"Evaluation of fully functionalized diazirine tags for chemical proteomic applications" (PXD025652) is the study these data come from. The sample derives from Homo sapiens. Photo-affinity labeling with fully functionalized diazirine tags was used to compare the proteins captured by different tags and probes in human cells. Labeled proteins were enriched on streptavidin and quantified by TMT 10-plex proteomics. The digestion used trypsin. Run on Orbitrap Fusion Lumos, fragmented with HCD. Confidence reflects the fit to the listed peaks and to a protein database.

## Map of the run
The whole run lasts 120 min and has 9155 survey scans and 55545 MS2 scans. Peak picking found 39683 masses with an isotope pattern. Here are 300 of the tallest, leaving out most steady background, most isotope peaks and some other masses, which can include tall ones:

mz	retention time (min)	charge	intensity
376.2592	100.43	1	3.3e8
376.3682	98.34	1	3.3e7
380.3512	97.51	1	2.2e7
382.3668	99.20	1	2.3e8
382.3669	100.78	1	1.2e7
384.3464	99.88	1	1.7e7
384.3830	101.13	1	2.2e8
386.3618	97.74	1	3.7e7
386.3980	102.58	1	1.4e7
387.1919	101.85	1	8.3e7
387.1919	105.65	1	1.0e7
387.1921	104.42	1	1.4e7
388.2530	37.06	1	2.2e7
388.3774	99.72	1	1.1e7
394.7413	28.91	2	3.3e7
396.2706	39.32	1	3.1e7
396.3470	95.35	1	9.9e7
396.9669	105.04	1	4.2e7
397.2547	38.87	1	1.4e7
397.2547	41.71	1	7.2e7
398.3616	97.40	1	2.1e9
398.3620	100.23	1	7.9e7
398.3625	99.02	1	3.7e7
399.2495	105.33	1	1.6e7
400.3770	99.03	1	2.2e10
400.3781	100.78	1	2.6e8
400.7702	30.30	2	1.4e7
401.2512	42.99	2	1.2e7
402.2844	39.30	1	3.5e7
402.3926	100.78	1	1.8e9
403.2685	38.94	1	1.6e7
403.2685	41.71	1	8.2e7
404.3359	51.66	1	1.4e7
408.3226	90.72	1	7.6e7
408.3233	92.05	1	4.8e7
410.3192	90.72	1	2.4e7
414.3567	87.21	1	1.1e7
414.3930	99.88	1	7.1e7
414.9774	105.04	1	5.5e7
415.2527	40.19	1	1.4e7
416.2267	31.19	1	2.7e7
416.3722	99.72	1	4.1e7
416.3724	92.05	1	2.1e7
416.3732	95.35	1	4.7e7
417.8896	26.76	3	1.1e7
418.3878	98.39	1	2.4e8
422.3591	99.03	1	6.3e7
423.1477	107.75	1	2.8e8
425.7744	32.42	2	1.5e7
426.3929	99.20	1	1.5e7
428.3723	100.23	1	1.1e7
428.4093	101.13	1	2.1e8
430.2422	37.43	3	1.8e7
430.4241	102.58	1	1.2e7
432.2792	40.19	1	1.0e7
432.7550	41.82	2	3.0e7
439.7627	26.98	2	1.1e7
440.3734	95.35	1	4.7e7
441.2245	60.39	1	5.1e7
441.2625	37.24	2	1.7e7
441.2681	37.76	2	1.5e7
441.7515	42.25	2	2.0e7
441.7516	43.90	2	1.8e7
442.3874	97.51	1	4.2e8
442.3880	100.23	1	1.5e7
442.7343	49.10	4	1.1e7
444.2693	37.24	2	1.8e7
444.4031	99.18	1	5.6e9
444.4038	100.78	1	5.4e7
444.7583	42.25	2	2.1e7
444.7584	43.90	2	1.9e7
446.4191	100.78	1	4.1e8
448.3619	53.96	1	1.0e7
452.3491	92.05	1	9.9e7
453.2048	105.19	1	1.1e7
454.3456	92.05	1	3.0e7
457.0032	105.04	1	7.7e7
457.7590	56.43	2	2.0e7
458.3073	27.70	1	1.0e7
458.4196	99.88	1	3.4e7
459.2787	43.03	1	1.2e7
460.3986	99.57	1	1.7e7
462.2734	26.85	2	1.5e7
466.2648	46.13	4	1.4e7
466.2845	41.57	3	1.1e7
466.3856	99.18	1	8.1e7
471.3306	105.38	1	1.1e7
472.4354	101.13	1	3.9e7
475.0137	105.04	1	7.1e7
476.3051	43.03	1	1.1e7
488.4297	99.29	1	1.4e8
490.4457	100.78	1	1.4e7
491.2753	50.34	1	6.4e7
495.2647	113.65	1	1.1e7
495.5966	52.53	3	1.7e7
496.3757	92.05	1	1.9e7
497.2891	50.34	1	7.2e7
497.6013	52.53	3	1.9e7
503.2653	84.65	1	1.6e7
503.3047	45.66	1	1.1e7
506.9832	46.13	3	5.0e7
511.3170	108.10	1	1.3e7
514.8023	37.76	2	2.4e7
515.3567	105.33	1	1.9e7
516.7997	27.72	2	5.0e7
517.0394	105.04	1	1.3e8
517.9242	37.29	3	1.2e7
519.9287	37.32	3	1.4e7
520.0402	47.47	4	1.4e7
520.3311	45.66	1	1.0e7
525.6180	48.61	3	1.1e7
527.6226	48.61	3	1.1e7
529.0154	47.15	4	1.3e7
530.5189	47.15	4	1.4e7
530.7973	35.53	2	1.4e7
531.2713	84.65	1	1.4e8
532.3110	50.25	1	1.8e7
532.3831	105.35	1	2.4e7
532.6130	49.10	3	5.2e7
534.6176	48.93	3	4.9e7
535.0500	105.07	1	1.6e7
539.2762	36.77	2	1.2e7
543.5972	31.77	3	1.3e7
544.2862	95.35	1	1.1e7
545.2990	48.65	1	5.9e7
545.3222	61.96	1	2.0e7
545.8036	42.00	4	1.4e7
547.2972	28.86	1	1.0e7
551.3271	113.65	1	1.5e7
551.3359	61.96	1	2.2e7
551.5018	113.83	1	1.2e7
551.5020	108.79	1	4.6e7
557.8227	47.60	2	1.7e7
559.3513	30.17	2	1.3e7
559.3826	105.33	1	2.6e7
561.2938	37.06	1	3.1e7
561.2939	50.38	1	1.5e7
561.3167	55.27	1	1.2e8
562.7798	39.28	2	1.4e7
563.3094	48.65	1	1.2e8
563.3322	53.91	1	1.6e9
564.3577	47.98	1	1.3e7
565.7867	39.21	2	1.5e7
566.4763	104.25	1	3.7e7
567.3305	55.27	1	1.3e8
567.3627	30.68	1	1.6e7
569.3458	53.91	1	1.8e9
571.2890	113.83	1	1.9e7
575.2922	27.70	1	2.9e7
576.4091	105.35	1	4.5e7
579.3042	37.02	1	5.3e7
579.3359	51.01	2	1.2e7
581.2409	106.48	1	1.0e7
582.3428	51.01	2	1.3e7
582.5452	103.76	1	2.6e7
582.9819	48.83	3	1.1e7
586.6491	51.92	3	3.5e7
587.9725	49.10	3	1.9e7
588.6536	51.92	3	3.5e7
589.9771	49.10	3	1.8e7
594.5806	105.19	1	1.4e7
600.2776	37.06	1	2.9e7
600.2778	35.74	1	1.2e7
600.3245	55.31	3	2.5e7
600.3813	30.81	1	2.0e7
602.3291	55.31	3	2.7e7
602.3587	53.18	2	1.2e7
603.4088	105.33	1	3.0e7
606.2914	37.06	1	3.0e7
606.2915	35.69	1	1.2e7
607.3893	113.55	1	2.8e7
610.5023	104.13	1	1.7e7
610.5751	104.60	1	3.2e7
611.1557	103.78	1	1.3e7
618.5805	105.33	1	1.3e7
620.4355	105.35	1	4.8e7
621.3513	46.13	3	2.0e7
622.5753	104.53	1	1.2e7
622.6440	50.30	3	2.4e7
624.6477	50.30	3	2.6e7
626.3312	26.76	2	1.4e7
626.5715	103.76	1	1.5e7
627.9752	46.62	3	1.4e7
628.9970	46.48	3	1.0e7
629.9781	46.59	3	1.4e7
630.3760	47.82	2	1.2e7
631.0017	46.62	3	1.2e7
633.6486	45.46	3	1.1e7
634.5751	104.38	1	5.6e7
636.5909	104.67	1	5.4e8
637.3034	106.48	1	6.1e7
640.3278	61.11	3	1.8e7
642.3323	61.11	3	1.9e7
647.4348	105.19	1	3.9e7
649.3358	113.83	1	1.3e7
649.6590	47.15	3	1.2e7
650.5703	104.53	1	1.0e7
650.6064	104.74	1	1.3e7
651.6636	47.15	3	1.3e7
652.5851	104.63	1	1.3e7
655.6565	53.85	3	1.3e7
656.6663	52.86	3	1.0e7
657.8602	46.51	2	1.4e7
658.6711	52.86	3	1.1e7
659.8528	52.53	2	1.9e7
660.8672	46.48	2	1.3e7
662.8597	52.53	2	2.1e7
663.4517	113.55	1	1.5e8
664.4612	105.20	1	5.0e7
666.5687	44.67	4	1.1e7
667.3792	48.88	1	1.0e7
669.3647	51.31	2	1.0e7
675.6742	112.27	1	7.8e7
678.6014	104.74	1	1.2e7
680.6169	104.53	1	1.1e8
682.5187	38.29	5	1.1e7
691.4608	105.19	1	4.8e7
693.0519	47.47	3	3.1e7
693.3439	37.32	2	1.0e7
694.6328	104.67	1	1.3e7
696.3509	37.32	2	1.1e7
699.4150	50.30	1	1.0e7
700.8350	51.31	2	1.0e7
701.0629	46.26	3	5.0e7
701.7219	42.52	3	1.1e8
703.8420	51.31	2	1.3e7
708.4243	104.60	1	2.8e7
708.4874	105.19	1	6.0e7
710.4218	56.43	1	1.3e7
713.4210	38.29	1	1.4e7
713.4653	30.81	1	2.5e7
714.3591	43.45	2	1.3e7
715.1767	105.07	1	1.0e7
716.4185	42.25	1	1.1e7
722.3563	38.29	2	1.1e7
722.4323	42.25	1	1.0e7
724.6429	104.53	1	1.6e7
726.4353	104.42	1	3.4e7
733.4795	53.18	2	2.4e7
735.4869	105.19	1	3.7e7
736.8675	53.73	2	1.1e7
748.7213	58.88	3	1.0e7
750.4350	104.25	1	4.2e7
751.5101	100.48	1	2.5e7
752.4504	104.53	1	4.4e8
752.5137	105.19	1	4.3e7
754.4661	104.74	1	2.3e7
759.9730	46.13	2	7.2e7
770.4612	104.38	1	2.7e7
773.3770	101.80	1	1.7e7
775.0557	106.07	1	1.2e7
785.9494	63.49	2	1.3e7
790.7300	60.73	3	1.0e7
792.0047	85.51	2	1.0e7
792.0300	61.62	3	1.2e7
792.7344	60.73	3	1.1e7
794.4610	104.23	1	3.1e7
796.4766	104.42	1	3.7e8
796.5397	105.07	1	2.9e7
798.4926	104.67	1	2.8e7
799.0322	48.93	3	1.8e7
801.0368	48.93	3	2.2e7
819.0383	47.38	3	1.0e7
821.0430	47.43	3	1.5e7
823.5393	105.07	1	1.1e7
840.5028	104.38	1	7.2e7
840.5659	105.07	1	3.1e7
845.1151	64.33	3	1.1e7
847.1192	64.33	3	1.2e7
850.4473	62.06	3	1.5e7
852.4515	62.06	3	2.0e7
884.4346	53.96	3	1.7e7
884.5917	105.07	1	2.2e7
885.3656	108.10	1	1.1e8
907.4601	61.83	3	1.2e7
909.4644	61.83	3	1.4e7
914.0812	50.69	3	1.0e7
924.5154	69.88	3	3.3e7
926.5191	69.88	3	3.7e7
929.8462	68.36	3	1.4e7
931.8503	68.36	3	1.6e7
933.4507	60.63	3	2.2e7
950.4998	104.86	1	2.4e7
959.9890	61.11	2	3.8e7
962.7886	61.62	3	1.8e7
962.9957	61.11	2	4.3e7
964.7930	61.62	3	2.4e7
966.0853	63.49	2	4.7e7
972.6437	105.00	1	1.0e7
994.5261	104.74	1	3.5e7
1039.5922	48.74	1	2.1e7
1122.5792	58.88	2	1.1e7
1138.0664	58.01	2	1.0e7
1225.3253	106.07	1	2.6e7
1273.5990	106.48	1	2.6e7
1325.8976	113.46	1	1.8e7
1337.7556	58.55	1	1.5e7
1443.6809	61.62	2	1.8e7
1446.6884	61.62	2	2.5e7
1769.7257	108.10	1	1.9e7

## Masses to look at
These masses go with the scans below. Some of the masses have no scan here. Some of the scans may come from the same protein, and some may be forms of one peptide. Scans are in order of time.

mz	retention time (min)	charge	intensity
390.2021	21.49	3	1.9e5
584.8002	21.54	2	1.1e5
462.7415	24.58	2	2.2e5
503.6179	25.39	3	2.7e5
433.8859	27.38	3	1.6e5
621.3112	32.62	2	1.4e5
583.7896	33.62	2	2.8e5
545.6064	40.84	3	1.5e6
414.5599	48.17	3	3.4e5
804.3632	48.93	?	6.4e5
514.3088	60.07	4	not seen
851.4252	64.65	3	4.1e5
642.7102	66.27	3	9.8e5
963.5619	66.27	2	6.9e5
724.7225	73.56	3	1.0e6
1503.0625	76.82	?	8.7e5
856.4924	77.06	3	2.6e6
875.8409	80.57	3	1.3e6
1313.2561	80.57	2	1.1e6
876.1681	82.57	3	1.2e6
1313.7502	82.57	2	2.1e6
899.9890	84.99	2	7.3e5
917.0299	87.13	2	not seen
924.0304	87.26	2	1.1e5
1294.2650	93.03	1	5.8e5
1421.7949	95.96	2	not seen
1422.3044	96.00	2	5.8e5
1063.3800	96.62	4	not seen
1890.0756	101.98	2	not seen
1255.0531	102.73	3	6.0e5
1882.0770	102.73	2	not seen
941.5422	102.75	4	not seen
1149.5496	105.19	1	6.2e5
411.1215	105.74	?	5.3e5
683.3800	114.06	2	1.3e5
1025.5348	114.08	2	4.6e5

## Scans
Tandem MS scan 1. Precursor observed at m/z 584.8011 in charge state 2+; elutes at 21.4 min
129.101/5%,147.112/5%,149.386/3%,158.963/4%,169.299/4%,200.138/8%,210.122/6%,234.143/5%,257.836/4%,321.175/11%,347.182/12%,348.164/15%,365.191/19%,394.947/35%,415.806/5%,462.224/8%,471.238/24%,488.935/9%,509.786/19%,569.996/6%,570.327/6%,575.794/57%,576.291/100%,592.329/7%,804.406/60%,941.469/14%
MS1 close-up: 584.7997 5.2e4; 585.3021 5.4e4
Assignments:
147.112 y1 +K
234.143 y2 +S
321.175 y3 +S
592.329 y6 +TGI
804.406 y8 +PD
941.469 y9 +H
471.238 y9^2
365.191 b3 +QVH
129.101 y1-H2O
462.224 y9-H2O^2
210.122 b2-H2O
347.182 b3-H2O
348.164 b3-NH3
200.138 a2
575.794 parent-H2O^2
576.291 parent-NH3^2
Best hit: QVHPDTGISSK
Chance of being right: 99%
Protein: Histone H2B type 1-H (H2BC9, Q93079) (or a close relative)

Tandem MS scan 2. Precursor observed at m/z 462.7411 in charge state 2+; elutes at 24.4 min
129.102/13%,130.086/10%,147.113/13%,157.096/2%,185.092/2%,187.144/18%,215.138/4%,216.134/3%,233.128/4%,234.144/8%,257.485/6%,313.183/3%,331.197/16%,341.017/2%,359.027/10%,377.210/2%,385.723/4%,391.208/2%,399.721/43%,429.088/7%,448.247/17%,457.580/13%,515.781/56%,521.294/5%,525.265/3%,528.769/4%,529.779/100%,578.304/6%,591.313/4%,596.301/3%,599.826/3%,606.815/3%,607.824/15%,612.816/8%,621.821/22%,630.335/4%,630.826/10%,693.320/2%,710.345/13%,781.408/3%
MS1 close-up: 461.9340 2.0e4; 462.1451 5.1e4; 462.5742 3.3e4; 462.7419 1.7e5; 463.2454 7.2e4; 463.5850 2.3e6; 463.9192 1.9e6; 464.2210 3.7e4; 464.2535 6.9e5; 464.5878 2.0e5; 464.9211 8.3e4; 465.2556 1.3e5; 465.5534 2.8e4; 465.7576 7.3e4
Assignments:
147.113 y1 +K
234.144 y2 +S
525.265 y5 +GAY
596.301 y6 +A
710.345 y7 +N
215.138 b2 +TL
129.102 y1-H2O
130.086 y1-NH3
216.134 y2-H2O
693.320 y7-NH3
187.144 a2
Best hit: TLNAGAYSK
Chance of being right: 99%
Protein: Palmitoyl-protein thioesterase 1 (PPT1, P50897)

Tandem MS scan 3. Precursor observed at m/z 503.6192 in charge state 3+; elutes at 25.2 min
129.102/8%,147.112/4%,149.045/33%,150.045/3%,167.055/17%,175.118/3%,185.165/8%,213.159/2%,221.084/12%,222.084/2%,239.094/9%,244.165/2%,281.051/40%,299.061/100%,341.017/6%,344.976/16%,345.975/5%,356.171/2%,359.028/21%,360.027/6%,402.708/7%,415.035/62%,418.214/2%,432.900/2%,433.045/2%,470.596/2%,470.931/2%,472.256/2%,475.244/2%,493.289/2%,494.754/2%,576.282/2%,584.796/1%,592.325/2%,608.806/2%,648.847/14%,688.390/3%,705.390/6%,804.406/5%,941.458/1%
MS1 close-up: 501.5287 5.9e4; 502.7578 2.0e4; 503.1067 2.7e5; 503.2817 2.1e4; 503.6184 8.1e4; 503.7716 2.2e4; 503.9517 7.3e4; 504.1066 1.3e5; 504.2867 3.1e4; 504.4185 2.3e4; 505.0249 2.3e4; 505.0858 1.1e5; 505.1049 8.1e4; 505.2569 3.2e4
Against scan 1, the neutral mass is about 340.25 Da heavier. The peaks in common include scan 1's y1, y6, y8 and y9.
Assignments:
147.112 y1 +K
592.325 y6
804.406 y8 +PD
402.708 y8^2
941.458 y9 +H
584.796 y11^2 +QV
648.847 y12^2 +K
432.900 y12^3
705.390 y13^2 +L
470.596 y13^3
213.159 b2 +VL
129.102 y1-H2O
576.282 y11-NH3^2
185.165 a2
470.931 y13^3+i
Best hit: VLKQVHPDTGISSK
Chance of being right: 90%
Protein: Histone H2B type 1-H (H2BC9, Q93079) (or a close relative)

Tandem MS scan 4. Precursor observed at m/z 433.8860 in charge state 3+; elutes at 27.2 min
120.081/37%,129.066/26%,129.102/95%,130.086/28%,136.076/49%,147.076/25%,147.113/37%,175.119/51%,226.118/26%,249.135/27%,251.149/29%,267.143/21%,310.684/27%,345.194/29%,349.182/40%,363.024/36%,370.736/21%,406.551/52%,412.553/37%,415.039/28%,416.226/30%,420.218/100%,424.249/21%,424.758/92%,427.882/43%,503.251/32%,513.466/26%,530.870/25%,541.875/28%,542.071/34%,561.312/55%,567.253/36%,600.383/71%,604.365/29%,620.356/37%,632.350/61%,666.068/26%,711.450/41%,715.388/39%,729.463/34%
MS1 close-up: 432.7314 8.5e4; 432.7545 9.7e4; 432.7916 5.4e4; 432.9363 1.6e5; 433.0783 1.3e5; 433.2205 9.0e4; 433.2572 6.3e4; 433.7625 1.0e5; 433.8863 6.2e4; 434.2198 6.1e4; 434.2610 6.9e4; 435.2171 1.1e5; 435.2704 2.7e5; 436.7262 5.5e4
Assignments:
175.119 y1 +R
349.182 y3 +SS
420.218 y4 +A
567.253 y5 +M[+15.9949]
561.312 b5
632.350 b6 +A
715.388 b7-H2O
412.553 parent-CH4SO^3
427.882 parent-H2O^3
120.081 Imm-F
Best hit: RLFSGATM[+15.9949]ASSR
Chance of being right: 99%
Protein: Mitochondrial dicarboxylate carrier (SLC25A10, Q9UBX3)

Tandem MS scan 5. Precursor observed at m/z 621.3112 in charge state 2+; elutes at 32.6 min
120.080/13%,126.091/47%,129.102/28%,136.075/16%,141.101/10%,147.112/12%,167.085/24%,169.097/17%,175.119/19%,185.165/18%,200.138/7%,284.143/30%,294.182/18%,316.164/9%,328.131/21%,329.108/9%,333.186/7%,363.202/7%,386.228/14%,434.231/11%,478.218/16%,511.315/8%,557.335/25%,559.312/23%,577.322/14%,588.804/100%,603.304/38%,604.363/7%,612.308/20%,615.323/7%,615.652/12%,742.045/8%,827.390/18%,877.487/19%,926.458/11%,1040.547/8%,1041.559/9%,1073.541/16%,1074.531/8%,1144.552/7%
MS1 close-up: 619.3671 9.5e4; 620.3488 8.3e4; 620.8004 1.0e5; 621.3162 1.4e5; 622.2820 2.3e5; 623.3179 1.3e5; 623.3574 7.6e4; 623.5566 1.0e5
Assignments:
147.112 y1 +K
827.390 y7
926.458 y8 +V
1073.541 y9 +F
1144.552 y10 +A
169.097 b2 +PA
316.164 b3 +F
129.102 y1-H2O
141.101 a2
612.308 parent-H2O^2
120.080 Imm-F
136.075 Imm-Y
Best hit: PAFVNYSTSQK
Chance of being right: 99%
Protein: Heterogeneous nuclear ribonucleoprotein L (HNRNPL, P14866)

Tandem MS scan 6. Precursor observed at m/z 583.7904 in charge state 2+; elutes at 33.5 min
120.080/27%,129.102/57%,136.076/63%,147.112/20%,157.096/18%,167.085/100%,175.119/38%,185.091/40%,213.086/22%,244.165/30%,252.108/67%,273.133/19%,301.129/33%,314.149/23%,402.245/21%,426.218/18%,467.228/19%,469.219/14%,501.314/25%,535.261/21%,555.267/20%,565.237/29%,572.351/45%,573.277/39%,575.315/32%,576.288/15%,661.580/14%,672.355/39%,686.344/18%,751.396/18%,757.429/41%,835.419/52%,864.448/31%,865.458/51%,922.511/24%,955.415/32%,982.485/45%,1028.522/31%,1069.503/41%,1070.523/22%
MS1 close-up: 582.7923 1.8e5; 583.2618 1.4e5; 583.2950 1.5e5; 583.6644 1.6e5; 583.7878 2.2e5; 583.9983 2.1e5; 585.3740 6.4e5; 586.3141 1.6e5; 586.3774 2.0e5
Assignments:
175.119 y1 +R
426.218 y3 +NH
672.355 y5 +VF
835.419 y6 +Y
982.485 y7 +F
535.261 y8^2 +S
185.091 b2 +PS
314.149 b3-H2O
157.096 a2
120.080 Imm-F
136.076 Imm-Y
Best hit: PSFYVFNHR
Chance of being right: 99%
Protein: ER membrane protein complex subunit 5 (MMGT1, Q8N4V1)

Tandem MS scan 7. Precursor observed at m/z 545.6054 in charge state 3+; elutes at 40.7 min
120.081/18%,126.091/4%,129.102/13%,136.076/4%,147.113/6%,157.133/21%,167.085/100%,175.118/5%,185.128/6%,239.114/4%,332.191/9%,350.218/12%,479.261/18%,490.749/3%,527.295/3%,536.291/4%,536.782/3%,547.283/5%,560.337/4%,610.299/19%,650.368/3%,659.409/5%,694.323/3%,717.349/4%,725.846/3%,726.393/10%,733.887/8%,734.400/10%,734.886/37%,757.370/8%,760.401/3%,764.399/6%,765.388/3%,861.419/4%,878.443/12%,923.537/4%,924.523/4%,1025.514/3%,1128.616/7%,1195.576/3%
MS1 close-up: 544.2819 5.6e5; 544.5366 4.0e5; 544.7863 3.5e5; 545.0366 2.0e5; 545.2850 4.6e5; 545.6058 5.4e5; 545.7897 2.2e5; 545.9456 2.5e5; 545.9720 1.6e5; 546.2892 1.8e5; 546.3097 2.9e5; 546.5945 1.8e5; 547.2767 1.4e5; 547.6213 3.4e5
Assignments:
147.113 y1 +K
332.191 y3 +GQ
479.261 y4 +F
610.299 y5 +M
757.370 y6 +F
725.846 y12^2
185.128 b2 +AI
650.368 b6
764.399 b7 +N
878.443 b8 +N
1025.514 b9 +F
129.102 y1-H2O
861.419 b8-NH3
157.133 a2
120.081 Imm-F
Best hit: AITHLNNNFMFGQK
Chance of being right: 99%
Protein: Heterogeneous nuclear ribonucleoprotein L (HNRNPL, P14866)

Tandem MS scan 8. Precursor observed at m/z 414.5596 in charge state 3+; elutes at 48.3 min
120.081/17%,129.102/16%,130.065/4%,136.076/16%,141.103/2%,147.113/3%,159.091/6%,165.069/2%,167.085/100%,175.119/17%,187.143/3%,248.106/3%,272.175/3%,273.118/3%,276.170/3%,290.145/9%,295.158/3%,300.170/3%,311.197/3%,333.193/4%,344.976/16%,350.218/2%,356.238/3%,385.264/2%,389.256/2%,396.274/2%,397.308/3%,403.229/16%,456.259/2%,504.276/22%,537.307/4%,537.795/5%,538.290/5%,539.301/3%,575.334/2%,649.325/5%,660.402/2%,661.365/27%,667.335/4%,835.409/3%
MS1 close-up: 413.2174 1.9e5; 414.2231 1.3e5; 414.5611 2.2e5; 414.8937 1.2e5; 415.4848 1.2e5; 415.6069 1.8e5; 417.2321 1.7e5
Assignments:
175.119 y1 +R
290.145 y2 +D
403.229 y3 +L
504.276 y4 +T
667.335 y5 +Y
276.170 b2 +FK
389.256 b3 +L
575.334 b4 +W
273.118 y2-NH3
649.325 y5-H2O
835.409 y6-H2O
120.081 Imm-F
136.076 Imm-Y
159.091 Imm-W
Best hit: FKLWYTLDR
Chance of being right: 99%
Protein: NADH-cytochrome b5 reductase 3 (CYB5R3, P00387)

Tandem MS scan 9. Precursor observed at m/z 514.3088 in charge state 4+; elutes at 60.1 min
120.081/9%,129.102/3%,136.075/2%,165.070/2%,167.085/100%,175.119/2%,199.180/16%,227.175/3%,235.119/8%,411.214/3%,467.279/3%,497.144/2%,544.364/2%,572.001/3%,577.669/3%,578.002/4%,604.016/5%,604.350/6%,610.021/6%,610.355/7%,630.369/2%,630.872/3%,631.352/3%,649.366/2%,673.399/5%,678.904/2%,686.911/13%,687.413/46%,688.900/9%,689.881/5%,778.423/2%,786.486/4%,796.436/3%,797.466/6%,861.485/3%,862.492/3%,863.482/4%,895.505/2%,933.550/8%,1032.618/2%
Assignments:
673.399 y5
786.486 y6 +L
933.550 y7 +F
467.279 y7^2
1032.618 y8 +V
797.466 y13^2
577.669 y14^3 +H
610.021 y15^3 +P
227.175 b2 +LI
129.102 y1-H2O
688.900 y11-NH3^2
199.180 a2
649.366 internal PHTVLT
120.081 Imm-F
578.002 y14^3+i
610.355 y15^3+i
Best hit: LIPHTVLTFVFLEQLRK
Chance of being right: 99%
Protein: Mitochondrial dicarboxylate carrier (SLC25A10, Q9UBX3)

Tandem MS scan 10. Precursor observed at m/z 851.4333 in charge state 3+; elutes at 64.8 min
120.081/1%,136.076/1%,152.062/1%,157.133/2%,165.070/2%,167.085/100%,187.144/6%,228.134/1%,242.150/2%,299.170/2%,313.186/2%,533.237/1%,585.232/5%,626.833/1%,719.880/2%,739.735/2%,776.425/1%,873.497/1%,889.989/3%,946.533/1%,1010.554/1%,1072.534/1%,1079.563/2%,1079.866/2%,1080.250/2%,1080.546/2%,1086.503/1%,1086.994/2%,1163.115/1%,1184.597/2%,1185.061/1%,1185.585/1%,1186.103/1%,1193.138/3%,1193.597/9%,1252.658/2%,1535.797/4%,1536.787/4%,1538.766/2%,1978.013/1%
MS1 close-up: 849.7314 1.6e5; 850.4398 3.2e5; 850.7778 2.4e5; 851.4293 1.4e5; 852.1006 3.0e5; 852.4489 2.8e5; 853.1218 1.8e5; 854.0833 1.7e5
Assignments:
873.497 y8
1010.554 y9 +H
1252.658 y12 +GGQ
626.833 y12^2
719.880 y14^2 +SV
776.425 y15^2 +I
889.989 y17^2 +NL
946.533 y18^2 +I
739.735 y21^3 +PPM
120.081 Imm-F
Best hit: C[+47.9847]PSPPMINLISVGGQHQGVFGLPR
Chance of being right: 35%
Protein: Palmitoyl-protein thioesterase 1 (PPT1, P50897), if the peptide is right

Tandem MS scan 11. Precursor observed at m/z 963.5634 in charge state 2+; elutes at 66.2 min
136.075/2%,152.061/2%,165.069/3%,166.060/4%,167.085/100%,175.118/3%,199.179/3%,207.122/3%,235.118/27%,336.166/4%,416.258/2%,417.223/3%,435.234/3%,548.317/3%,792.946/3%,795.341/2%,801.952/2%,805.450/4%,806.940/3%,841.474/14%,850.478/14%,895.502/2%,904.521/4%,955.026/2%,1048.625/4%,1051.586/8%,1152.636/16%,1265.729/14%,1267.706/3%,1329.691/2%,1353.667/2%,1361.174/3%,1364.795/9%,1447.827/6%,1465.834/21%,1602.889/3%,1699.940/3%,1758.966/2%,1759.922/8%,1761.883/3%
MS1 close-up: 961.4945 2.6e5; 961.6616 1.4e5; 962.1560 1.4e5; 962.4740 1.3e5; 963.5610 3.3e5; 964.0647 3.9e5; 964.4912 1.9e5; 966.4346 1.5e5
Assignments:
175.118 y1 +R
416.258 y3 +QL
805.450 y6 +FLE
904.521 y7 +V
1051.586 y8 +F
1152.636 y9 +T
1265.729 y10 +L
1364.795 y11 +V
1465.834 y12 +T
1602.889 y13 +H
801.952 y13^2
1699.940 y14 +P
850.478 y14^2
1447.827 y12-H2O
792.946 y13-H2O^2
841.474 y14-H2O^2
199.179 a2
207.122 internal PH-CO
235.118 internal PH
336.166 internal PHT
435.234 internal PHTV
548.317 internal PHTVL
Best hit: LIPHTVLTFVFLEQLR
Chance of being right: 99%
Protein: Mitochondrial dicarboxylate carrier (SLC25A10, Q9UBX3)

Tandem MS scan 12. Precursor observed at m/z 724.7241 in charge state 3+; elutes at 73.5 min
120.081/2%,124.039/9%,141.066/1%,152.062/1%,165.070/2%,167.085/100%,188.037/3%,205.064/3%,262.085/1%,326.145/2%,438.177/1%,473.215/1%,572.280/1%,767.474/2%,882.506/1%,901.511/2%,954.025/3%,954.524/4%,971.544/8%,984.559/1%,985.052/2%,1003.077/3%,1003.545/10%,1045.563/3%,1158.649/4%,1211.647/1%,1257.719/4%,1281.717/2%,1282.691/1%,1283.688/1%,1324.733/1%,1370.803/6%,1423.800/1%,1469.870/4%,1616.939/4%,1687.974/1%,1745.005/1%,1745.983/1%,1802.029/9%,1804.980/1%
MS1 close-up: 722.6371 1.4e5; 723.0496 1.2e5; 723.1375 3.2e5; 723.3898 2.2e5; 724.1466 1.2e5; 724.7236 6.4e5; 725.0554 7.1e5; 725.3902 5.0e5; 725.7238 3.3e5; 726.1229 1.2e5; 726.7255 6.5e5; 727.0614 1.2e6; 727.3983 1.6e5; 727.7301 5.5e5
Assignments:
1616.939 y15
1745.005 y17 +AG
985.052 y19^2 +SH
120.081 Imm-F
Best hit: NSSHAGAFVIVTEEAIAKGIR picked at isotope +2
Chance of being right: 45%
Protein: Alanine--tRNA ligase, cytoplasmic (AARS1, P49588), if the peptide is right

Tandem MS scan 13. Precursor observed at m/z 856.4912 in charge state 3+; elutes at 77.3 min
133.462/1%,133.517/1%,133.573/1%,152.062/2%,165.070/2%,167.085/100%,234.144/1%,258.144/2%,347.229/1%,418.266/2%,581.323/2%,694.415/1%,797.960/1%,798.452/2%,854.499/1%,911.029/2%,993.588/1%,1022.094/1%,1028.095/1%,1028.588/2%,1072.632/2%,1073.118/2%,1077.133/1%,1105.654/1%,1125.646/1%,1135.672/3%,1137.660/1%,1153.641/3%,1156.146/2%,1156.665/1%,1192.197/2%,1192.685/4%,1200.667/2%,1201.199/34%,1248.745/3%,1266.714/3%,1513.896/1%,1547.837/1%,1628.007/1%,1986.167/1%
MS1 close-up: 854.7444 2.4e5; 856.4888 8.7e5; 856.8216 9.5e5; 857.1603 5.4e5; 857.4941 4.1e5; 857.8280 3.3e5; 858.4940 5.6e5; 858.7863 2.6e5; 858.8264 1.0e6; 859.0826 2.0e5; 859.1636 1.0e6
Assignments:
854.499 b16^2
911.029 b17^2 +L
Best hit: MLPWTALGLALSLRLALARSGAER picked at isotope +1
Chance of being right: 30%
Protein: von Willebrand factor A domain-containing protein 1 (VWA1, Q6PCB0), if the peptide is right

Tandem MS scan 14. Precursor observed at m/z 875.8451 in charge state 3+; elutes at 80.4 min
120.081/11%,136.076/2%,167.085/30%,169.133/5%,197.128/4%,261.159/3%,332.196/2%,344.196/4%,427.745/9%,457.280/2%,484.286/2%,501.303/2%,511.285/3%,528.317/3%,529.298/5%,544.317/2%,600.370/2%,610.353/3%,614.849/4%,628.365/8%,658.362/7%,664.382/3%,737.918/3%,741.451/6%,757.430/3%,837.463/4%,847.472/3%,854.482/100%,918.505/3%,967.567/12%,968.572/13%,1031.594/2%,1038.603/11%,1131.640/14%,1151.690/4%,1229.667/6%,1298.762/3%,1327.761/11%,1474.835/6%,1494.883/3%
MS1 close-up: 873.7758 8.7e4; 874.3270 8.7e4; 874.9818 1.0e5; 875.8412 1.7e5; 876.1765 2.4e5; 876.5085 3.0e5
Assignments:
544.317 y6
658.362 y7 +N
757.430 y8 +V
854.482 y9 +P
427.745 y9^2
967.567 y10 +I
484.286 y10^2
1038.603 y11 +A
1151.690 y12 +L
1298.762 y13 +F
1494.883 y15 +PV
529.298 b6
628.365 b7 +V
741.451 b8 +I
968.572 b11 +GGL
1131.640 b12 +Y
1327.761 b14 +PV
1474.835 b15 +F
837.463 y9-NH3
511.285 b6-H2O
610.353 b7-H2O
501.303 a6
600.370 a7
169.133 internal PV-CO
197.128 internal PV
261.159 internal FL
332.196 internal FLA
344.196 internal PVF
457.280 internal PVFL
528.317 internal PVFLA
120.081 Imm-F
136.076 Imm-Y
Best hit: SGLTGLVIGGLYPVFLAIPVNGGLAAR
Chance of being right: 99%
Protein: Transmembrane protein 126A (TMEM126A, Q9H061)

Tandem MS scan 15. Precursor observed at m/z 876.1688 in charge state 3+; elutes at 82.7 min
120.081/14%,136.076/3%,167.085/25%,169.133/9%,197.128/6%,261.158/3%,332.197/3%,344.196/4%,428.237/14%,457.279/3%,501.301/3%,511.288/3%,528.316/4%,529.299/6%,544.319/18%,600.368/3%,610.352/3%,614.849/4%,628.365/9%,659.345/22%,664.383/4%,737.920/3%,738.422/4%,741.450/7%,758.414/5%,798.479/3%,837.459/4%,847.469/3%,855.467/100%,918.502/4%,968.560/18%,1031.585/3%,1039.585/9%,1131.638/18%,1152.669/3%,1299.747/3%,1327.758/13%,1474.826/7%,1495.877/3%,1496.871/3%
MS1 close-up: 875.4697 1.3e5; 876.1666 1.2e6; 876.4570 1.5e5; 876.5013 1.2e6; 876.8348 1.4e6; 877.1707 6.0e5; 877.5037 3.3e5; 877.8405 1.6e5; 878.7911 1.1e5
Compared with scan 14, the neutral mass is about 0.97 Da heavier. The peaks in common include scan 14's b6, b7, b8, b12, b14, b15 and y6. Shifted by that mass, divided by the ion's charge: scan 14's y7 to 659.345, y8 to 758.414, y9 to 855.467, y9^2 to 428.237, y11 to 1039.585.
Assignments:
544.319 y6
659.345 y7 +N[+0.9840]
758.414 y8 +V
855.467 y9 +P
428.237 y9^2
1039.585 y11 +AI
1152.669 y12 +L
1299.747 y13 +F
529.299 b6
628.365 b7 +V
741.450 b8 +I
1131.638 b12
1327.758 b14 +PV
1474.826 b15 +F
511.288 b6-H2O
610.352 b7-H2O
501.301 a6
600.368 a7
169.133 internal PV-CO
197.128 internal PV
261.158 internal FL
332.197 internal FLA
344.196 internal PVF
457.279 internal PVFL
528.316 internal PVFLA
120.081 Imm-F
136.076 Imm-Y
Best hit: SGLTGLVIGGLYPVFLAIPVN[+0.9840]GGLAAR
Chance of being right: 99%
Protein: Transmembrane protein 126A (TMEM126A, Q9H061)

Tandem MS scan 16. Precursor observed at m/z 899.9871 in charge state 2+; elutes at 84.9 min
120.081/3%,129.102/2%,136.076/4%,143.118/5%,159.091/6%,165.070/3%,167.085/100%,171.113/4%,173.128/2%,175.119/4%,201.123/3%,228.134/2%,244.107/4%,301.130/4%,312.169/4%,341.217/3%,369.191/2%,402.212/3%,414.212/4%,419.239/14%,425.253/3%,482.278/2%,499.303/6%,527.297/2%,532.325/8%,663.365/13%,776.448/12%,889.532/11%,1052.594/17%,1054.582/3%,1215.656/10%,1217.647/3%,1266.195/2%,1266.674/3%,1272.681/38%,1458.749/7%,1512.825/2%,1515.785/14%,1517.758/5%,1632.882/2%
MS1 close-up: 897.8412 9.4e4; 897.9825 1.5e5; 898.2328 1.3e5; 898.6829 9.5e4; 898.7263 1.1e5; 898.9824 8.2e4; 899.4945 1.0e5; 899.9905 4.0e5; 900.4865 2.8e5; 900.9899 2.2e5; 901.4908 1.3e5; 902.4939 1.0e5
Assignments:
175.119 y1 +R
419.239 y3 +PF
532.325 y4 +L
663.365 y5 +M
776.448 y6 +I
889.532 y7 +L
1052.594 y8 +Y
1215.656 y9 +Y
1272.681 y10 +G
1458.749 y11 +W
1515.785 y12 +G
171.113 b2 +GL
341.217 b4 +LG
527.297 b5 +W
402.212 y3-NH3
143.118 a2
499.303 a5
244.107 internal GW
301.130 internal GWG
414.212 internal LGWG
120.081 Imm-F
136.076 Imm-Y
159.091 Imm-W
Best hit: GLLGWGYYLIMLPFR
Chance of being right: 99%
Protein: FAS-associated factor 2 (FAF2, Q96CS3)

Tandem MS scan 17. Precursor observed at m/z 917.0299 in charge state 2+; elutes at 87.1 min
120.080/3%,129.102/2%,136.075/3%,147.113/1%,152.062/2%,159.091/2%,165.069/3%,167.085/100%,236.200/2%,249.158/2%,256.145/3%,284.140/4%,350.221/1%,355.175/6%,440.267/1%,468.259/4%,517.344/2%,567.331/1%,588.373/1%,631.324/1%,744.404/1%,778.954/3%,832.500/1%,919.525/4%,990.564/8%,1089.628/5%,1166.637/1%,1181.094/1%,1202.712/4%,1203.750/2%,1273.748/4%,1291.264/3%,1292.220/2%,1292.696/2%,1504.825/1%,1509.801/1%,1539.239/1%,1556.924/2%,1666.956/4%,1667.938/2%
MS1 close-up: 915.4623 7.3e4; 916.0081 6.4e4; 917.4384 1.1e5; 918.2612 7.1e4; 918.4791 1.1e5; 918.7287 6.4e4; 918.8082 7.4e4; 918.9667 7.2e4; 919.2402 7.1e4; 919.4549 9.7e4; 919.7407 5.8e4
Assignments:
147.113 y1 +K
517.344 y5
588.373 y6 +A
832.500 y8 +ML
919.525 y9 +S
990.564 y10 +A
1089.628 y11 +V
1202.712 y12 +L
1273.748 y13 +A
778.954 y15^2 +PW
631.324 b5
744.404 b6 +L
129.102 y1-H2O
249.158 a2
355.175 internal PWA
468.259 internal LPWA
567.331 internal PWALV
136.075 Imm-Y
159.091 Imm-W
Best hit: YLPWALVASMLAGSLLK
Chance of being right: 90%
Protein: Acyl-coenzyme A diphosphatase FITM2 (FITM2, Q8N6M3)

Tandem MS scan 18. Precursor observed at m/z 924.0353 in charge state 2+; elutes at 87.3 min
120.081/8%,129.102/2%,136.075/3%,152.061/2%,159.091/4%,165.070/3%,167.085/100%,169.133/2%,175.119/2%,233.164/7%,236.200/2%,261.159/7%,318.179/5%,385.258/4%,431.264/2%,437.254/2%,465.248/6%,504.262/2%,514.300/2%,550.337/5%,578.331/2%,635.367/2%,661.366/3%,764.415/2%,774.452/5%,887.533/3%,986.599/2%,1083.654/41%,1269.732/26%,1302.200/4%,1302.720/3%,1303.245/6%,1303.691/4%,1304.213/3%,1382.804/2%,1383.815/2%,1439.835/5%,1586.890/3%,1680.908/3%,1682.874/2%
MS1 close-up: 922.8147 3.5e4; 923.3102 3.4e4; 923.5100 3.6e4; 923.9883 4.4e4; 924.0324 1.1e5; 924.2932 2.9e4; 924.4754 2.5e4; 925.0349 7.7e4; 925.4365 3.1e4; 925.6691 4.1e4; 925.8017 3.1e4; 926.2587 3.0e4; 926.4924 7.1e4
Assignments:
175.119 y1 +R
385.258 y3 +PL
514.300 y4 +E
661.366 y5 +F
774.452 y6 +L
887.533 y7 +I
986.599 y8 +V
1083.654 y9 +P
1269.732 y10 +W
635.367 y10^2
1382.804 y11 +I
1439.835 y12 +G
1586.890 y13 +F
261.159 b2 +FL
465.248 b4 +FG
578.331 b5 +I
764.415 b6 +W
233.164 a2
437.254 a4
550.337 a5
318.179 internal LFG
431.264 internal LFGI
504.262 internal FGIW
120.081 Imm-F
159.091 Imm-W
1383.815 y11+i
Best hit: FLFGIWPVILFEPLR
Chance of being right: 99%
Protein: Alkaline ceramidase 3 (ACER3, Q9NUN7)

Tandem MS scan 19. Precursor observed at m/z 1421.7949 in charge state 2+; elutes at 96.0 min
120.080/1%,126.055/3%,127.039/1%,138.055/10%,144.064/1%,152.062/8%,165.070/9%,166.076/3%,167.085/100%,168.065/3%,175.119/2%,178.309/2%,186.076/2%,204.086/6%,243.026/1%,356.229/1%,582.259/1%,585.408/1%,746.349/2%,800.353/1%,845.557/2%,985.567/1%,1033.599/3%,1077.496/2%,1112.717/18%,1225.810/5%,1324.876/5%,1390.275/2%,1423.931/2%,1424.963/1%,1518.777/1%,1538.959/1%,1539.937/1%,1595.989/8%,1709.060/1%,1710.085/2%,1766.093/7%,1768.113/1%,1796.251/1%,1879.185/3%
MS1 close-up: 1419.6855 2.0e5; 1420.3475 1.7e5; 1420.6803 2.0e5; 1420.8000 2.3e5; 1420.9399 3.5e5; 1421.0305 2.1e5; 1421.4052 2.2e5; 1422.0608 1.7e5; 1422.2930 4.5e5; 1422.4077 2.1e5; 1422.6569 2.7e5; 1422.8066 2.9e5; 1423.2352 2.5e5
Assignments:
175.119 y1 +R
585.408 y5
845.557 y7 +FI
1112.717 y10 +PGI
1225.810 y11 +I
1324.876 y12 +V
1423.931 y13 +V
1538.959 y14 +D
1595.989 y15 +G
1709.060 y16 +L
1766.093 y17 +G
1879.185 y18 +L
746.349 b7
1077.496 b10 +AM[+15.9949]L
582.259 b6-NH3
800.353 b8-NH3
120.080 Imm-F
Best hit: GLEANNFAM[+15.9949]LGLGDVVIPGIFIALLLR
Chance of being right: 99%
Protein: Signal peptide peptidase (HM13, Q8TCT9)

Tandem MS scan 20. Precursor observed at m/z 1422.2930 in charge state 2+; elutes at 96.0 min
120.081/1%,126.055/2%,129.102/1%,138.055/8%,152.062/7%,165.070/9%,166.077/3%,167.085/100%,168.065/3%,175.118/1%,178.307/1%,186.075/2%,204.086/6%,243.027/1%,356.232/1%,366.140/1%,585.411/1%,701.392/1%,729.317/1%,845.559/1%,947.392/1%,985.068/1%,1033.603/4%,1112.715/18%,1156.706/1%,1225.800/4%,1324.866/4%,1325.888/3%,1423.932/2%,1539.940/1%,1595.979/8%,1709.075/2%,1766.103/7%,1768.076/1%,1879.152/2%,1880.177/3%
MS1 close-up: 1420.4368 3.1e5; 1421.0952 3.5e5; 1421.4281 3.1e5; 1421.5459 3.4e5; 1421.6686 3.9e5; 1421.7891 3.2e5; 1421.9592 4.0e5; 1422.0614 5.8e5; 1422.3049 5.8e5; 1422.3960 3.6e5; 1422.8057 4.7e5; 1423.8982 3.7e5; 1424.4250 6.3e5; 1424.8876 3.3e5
Assignments:
175.118 y1 +R
585.411 y5
845.559 y7 +FI
1112.715 y10 +PGI
1225.800 y11 +I
1324.866 y12 +V
1423.932 y13 +V
1595.979 y15 +GD
1709.075 y16 +L
1766.103 y17 +G
1879.152 y18 +L
729.317 b7-NH3
947.392 b9-NH3
120.081 Imm-F
Best hit: GLEANNFAM[+15.9949]LGLGDVVIPGIFIALLLR picked at isotope +1
Chance of being right: 65%
Close rivals: GLEANN[+0.9840]FAM[+15.9949]LGLGDVVIPGIFIALLLR, 15%; GLEAN[+0.9840]NFAM[+15.9949]LGLGDVVIPGIFIALLLR, 10%
A deamidated peptide is hard to tell from a heavier isotope of the unmodified one.
Protein: Signal peptide peptidase (HM13, Q8TCT9)

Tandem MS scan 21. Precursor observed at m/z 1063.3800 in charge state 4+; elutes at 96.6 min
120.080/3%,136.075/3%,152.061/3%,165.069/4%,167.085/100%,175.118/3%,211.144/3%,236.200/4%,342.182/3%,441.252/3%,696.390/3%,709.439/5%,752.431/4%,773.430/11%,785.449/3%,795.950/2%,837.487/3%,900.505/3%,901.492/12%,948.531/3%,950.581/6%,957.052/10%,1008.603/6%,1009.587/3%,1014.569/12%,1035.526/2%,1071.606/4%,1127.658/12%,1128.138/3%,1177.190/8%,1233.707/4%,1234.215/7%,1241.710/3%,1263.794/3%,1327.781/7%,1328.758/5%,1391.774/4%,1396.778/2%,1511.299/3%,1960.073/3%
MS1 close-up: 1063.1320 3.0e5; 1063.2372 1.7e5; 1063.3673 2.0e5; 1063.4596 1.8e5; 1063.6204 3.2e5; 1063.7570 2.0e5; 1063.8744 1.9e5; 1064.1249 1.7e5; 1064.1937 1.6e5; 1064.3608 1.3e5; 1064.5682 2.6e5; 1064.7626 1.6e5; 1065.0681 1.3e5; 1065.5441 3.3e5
Assignments:
175.118 y1 +R
773.430 y7
901.492 y8 +Q
1014.569 y9 +I
1127.658 y10 +L
1327.781 y12 +SL
1008.603 b9
1233.707 b11 +PQ
1391.774 b13 +GT
696.390 b13^2
900.505 b17^2
957.052 b18^2 +I
1177.190 b22^2
709.439 y7-CH4SO
837.487 y8-CH4SO
950.581 y9-CH4SO
948.531 b18-NH3^2
1396.778 b26-NH3^2
342.182 internal IPM
441.252 internal PMLV
120.080 Imm-F
Best hit: IKNALAHFLPQGTPTPLIPMLVIIETISLLIQPM[+15.9949]ALAVR picked at isotope +1
Chance of being right: 90%
Protein: ATP synthase F(0) complex subunit a (MT-ATP6, P00846)

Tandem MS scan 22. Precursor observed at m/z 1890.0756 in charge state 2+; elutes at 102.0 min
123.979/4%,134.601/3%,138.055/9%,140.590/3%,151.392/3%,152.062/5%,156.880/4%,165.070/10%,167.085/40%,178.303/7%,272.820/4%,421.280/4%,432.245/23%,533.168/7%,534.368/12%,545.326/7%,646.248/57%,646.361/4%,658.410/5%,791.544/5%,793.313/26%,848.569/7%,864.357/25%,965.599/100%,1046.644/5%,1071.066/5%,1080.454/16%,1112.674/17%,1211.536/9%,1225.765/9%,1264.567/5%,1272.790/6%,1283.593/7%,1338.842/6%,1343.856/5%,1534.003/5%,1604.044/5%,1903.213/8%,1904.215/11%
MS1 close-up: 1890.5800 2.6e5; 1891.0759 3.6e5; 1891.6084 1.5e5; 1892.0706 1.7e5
Assignments:
432.245 y4
545.326 y5 +I
658.410 y6 +L
965.599 y9 +PPL
1112.674 y10 +F
1225.765 y11 +L
1338.842 y12 +I
1903.213 y18
533.168 b4
646.248 b5 +L
793.313 b6 +F
864.357 b7 +A
1211.536 b10 +SFI
1080.454 b9-H2O
1264.567 b11-H2O
421.280 internal PPLL
534.368 internal PPLLI
1904.215 y18+i
Best hit: [+27.9949]-M[+15.9949]NENLFASFIAPTILGLPAAVLIILFPPLLIPTSK
Chance of being right: 40%
Protein: ATP synthase F(0) complex subunit a (MT-ATP6, P00846), if the peptide is right

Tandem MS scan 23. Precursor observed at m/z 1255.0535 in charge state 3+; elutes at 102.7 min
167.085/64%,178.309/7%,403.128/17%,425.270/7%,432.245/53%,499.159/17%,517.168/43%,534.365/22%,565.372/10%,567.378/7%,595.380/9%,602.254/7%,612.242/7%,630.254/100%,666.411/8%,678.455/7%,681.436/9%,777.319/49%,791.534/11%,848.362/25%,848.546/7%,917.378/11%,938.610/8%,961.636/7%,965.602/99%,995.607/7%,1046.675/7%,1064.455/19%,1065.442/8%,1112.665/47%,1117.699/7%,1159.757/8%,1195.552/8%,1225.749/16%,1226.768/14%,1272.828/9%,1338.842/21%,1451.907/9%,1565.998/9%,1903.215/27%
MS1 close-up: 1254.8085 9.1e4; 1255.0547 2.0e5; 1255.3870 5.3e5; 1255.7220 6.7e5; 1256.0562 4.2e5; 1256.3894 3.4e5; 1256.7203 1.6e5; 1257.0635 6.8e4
Assignments:
432.245 y4
965.602 y9
1112.665 y10 +F
1225.749 y11 +L
1338.842 y12 +I
1451.907 y13 +I
1903.215 y18
403.128 b3 +[+27.9949]-MNE
517.168 b4 +N
630.254 b5 +L
777.319 b6 +F
848.362 b7 +A
1195.552 b10 +SFI
499.159 b4-H2O
612.242 b5-H2O
917.378 b8-H2O
1064.455 b9-H2O
1065.442 b9-NH3
534.365 internal PPLLI
565.372 internal PAAVLI
595.380 internal PTILGL
Best hit: [+27.9949]-MNENLFASFIAPTILGLPAAVLIILFPPLLIPTSK
Chance of being right: 40%
Protein: ATP synthase F(0) complex subunit a (MT-ATP6, P00846), if the peptide is right

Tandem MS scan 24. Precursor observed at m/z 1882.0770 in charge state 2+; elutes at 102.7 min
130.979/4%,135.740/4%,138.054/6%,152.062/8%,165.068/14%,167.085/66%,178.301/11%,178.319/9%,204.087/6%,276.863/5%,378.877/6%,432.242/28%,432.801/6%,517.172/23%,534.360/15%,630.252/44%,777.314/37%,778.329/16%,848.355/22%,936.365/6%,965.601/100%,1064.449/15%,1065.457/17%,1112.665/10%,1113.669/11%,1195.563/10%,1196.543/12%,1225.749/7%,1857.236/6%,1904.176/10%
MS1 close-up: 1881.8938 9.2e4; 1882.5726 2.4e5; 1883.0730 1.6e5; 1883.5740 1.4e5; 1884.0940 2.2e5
Assignments:
432.242 y4
965.601 y9
1112.665 y10 +F
1225.749 y11 +L
517.172 b4
630.252 b5 +L
777.314 b6 +F
848.355 b7 +A
1064.449 b9-H2O
534.360 internal PPLLI
1065.457 b9-H2O+i
1113.669 y10+i
Best hit: [+27.9949]-MNENLFASFIAPTILGLPAAVLIILFPPLLIPTSK
Chance of being right: 40%
Protein: ATP synthase F(0) complex subunit a (MT-ATP6, P00846), if the peptide is right

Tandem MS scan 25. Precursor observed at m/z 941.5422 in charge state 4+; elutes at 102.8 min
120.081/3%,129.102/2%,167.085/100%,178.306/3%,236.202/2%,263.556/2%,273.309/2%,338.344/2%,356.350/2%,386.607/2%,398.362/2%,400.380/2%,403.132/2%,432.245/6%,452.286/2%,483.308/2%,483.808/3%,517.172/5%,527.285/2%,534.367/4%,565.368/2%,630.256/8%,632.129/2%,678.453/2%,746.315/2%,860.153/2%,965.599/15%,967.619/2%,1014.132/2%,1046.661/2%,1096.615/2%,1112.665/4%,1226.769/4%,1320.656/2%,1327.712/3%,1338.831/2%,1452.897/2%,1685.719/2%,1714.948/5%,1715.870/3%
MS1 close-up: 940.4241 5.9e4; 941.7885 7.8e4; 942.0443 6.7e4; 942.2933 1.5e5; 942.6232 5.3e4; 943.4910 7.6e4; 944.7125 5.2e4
Assignments:
432.245 y4
965.599 y9
483.308 y9^2
1112.665 y10 +F
1338.831 y12 +IL
403.132 b3 +[+27.9949]-MNE
517.172 b4 +N
630.256 b5 +L
129.102 y1-H2O
452.286 internal PAAVL
534.367 internal PPLLI
565.368 internal PAAVLI
120.081 Imm-F
483.808 y9^2+i
Best hit: [+27.9949]-MNENLFASFIAPTILGLPAAVLIILFPPLLIPTSK
Chance of being right: 40%
Protein: ATP synthase F(0) complex subunit a (MT-ATP6, P00846), if the peptide is right

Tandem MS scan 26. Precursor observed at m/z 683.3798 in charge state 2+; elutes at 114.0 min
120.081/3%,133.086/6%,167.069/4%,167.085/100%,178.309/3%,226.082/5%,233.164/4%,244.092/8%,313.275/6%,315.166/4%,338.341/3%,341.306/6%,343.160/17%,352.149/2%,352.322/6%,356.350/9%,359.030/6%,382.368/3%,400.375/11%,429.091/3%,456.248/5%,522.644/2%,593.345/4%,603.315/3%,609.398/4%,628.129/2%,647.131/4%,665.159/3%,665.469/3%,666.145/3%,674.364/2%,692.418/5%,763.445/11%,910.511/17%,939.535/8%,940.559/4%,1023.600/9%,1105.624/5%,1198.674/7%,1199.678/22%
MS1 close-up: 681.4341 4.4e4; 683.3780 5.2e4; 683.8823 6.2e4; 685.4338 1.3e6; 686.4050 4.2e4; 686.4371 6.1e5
Assignments:
593.345 y5
692.418 y6 +V
763.445 y7 +A
910.511 y8 +F
1023.600 y9 +L
244.092 b2 +[+27.9949]-SQ
343.160 b3 +V
456.248 b4 +L
603.315 b5 +F
1105.624 y10-NH3
226.082 b2-H2O
315.166 a3
674.364 parent-H2O^2
120.081 Imm-F
Best hit: [+27.9949]-SQVLFAVVFTAR
Chance of being right: 90%
Protein: ER lumen protein-retaining receptor 1 (KDELR1, P24390)

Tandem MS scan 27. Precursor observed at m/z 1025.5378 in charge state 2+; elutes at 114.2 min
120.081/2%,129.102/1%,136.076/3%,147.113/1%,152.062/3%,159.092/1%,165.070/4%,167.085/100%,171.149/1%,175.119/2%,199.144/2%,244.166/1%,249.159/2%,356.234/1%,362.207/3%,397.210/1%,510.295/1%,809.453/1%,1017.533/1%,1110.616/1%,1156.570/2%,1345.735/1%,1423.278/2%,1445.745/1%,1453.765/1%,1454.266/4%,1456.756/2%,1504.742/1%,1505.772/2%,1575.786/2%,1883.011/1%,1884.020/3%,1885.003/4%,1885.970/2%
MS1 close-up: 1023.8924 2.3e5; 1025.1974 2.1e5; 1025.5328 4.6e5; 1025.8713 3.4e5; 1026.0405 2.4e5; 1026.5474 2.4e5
Assignments:
147.113 y1 +K
397.210 y3 +YS
510.295 y4 +I
809.453 y6 +WL
1110.616 y9 +TTV
1504.742 y12 +C[+57.0215]SF
1575.786 y13 +A
199.144 b2 +VV
362.207 b3 +Y
129.102 y1-H2O
1885.970 b16-H2O
171.149 a2
120.081 Imm-F
136.076 Imm-Y
159.092 Imm-W
Best hit: VVYIAC[+57.0215]SFTTVWLIYSK
Chance of being right: 99%
Protein: ER lumen protein-retaining receptor 1 (KDELR1, P24390)

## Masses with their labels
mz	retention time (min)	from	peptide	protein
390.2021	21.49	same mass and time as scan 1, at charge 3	QVHPDTGISSK	H2BC9 (or a close relative)
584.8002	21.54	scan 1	QVHPDTGISSK	H2BC9 (or a close relative)
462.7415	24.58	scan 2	TLNAGAYSK	PPT1
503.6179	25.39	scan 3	VLKQVHPDTGISSK	H2BC9 (or a close relative)
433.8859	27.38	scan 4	RLFSGATM[+15.9949]ASSR	SLC25A10
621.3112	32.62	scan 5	PAFVNYSTSQK	HNRNPL
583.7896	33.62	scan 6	PSFYVFNHR	MMGT1
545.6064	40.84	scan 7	AITHLNNNFMFGQK	HNRNPL
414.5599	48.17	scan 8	FKLWYTLDR	CYB5R3
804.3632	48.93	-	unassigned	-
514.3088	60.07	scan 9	LIPHTVLTFVFLEQLRK	SLC25A10
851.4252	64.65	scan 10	C[+47.9847]PSPPMINLISVGGQHQGVFGLPR (only a guess)	PPT1, if the peptide is right
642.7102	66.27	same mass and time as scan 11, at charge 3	LIPHTVLTFVFLEQLR	SLC25A10
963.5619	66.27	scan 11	LIPHTVLTFVFLEQLR	SLC25A10
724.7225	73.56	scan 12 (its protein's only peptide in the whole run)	NSSHAGAFVIVTEEAIAKGIR picked at isotope +2 (only a guess)	AARS1, if the peptide is right (rests on one peptide)
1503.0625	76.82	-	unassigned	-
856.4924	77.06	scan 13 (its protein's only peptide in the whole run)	MLPWTALGLALSLRLALARSGAER picked at isotope +1 (only a guess)	VWA1, if the peptide is right (rests on one peptide)
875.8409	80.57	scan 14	SGLTGLVIGGLYPVFLAIPVNGGLAAR	TMEM126A
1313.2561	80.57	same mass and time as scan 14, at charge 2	SGLTGLVIGGLYPVFLAIPVNGGLAAR	TMEM126A
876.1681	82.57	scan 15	SGLTGLVIGGLYPVFLAIPVN[+0.9840]GGLAAR	TMEM126A
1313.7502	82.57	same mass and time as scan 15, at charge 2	SGLTGLVIGGLYPVFLAIPVN[+0.9840]GGLAAR	TMEM126A
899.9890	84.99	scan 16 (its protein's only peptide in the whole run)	GLLGWGYYLIMLPFR	FAF2 (rests on one peptide)
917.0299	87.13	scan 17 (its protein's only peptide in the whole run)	YLPWALVASMLAGSLLK	FITM2 (rests on one peptide)
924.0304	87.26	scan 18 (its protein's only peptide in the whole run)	FLFGIWPVILFEPLR	ACER3 (rests on one peptide)
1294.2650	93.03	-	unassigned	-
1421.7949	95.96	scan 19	GLEANNFAM[+15.9949]LGLGDVVIPGIFIALLLR	HM13
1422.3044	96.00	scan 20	GLEANNFAM[+15.9949]LGLGDVVIPGIFIALLLR picked at isotope +1 (uncertain)	HM13
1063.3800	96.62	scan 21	IKNALAHFLPQGTPTPLIPMLVIIETISLLIQPM[+15.9949]ALAVR picked at isotope +1	MT-ATP6
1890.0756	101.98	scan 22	[+27.9949]-M[+15.9949]NENLFASFIAPTILGLPAAVLIILFPPLLIPTSK (only a guess)	MT-ATP6, if the peptide is right
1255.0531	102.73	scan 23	[+27.9949]-MNENLFASFIAPTILGLPAAVLIILFPPLLIPTSK (only a guess)	MT-ATP6, if the peptide is right
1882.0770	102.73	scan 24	[+27.9949]-MNENLFASFIAPTILGLPAAVLIILFPPLLIPTSK (only a guess)	MT-ATP6, if the peptide is right
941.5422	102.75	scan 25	[+27.9949]-MNENLFASFIAPTILGLPAAVLIILFPPLLIPTSK (only a guess)	MT-ATP6, if the peptide is right
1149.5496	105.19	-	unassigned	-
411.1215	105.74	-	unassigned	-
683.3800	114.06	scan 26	[+27.9949]-SQVLFAVVFTAR	KDELR1
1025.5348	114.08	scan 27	VVYIAC[+57.0215]SFTTVWLIYSK	KDELR1

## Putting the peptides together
- Scans 1 and 3: 2 peptides of Histone H2B type 1-H (H2BC9, Q93079). These scans cover residues 45-58 of its 126 residues. Each could also come from a close relative.
- Scans 4, 9 and 11: 3 peptides of Mitochondrial dicarboxylate carrier (SLC25A10, Q9UBX3). These scans cover residues 159-170 and 263-279 of its 287 residues.
- Scans 5 and 7: 2 peptides of Heterogeneous nuclear ribonucleoprotein L (HNRNPL, P14866). These scans cover residues 168-178 and 435-448 of its 589 residues.
- Scans 26 and 27: 2 peptides of ER lumen protein-retaining receptor 1 (KDELR1, P24390). These scans cover residues 36-47 and 65-81 of its 212 residues.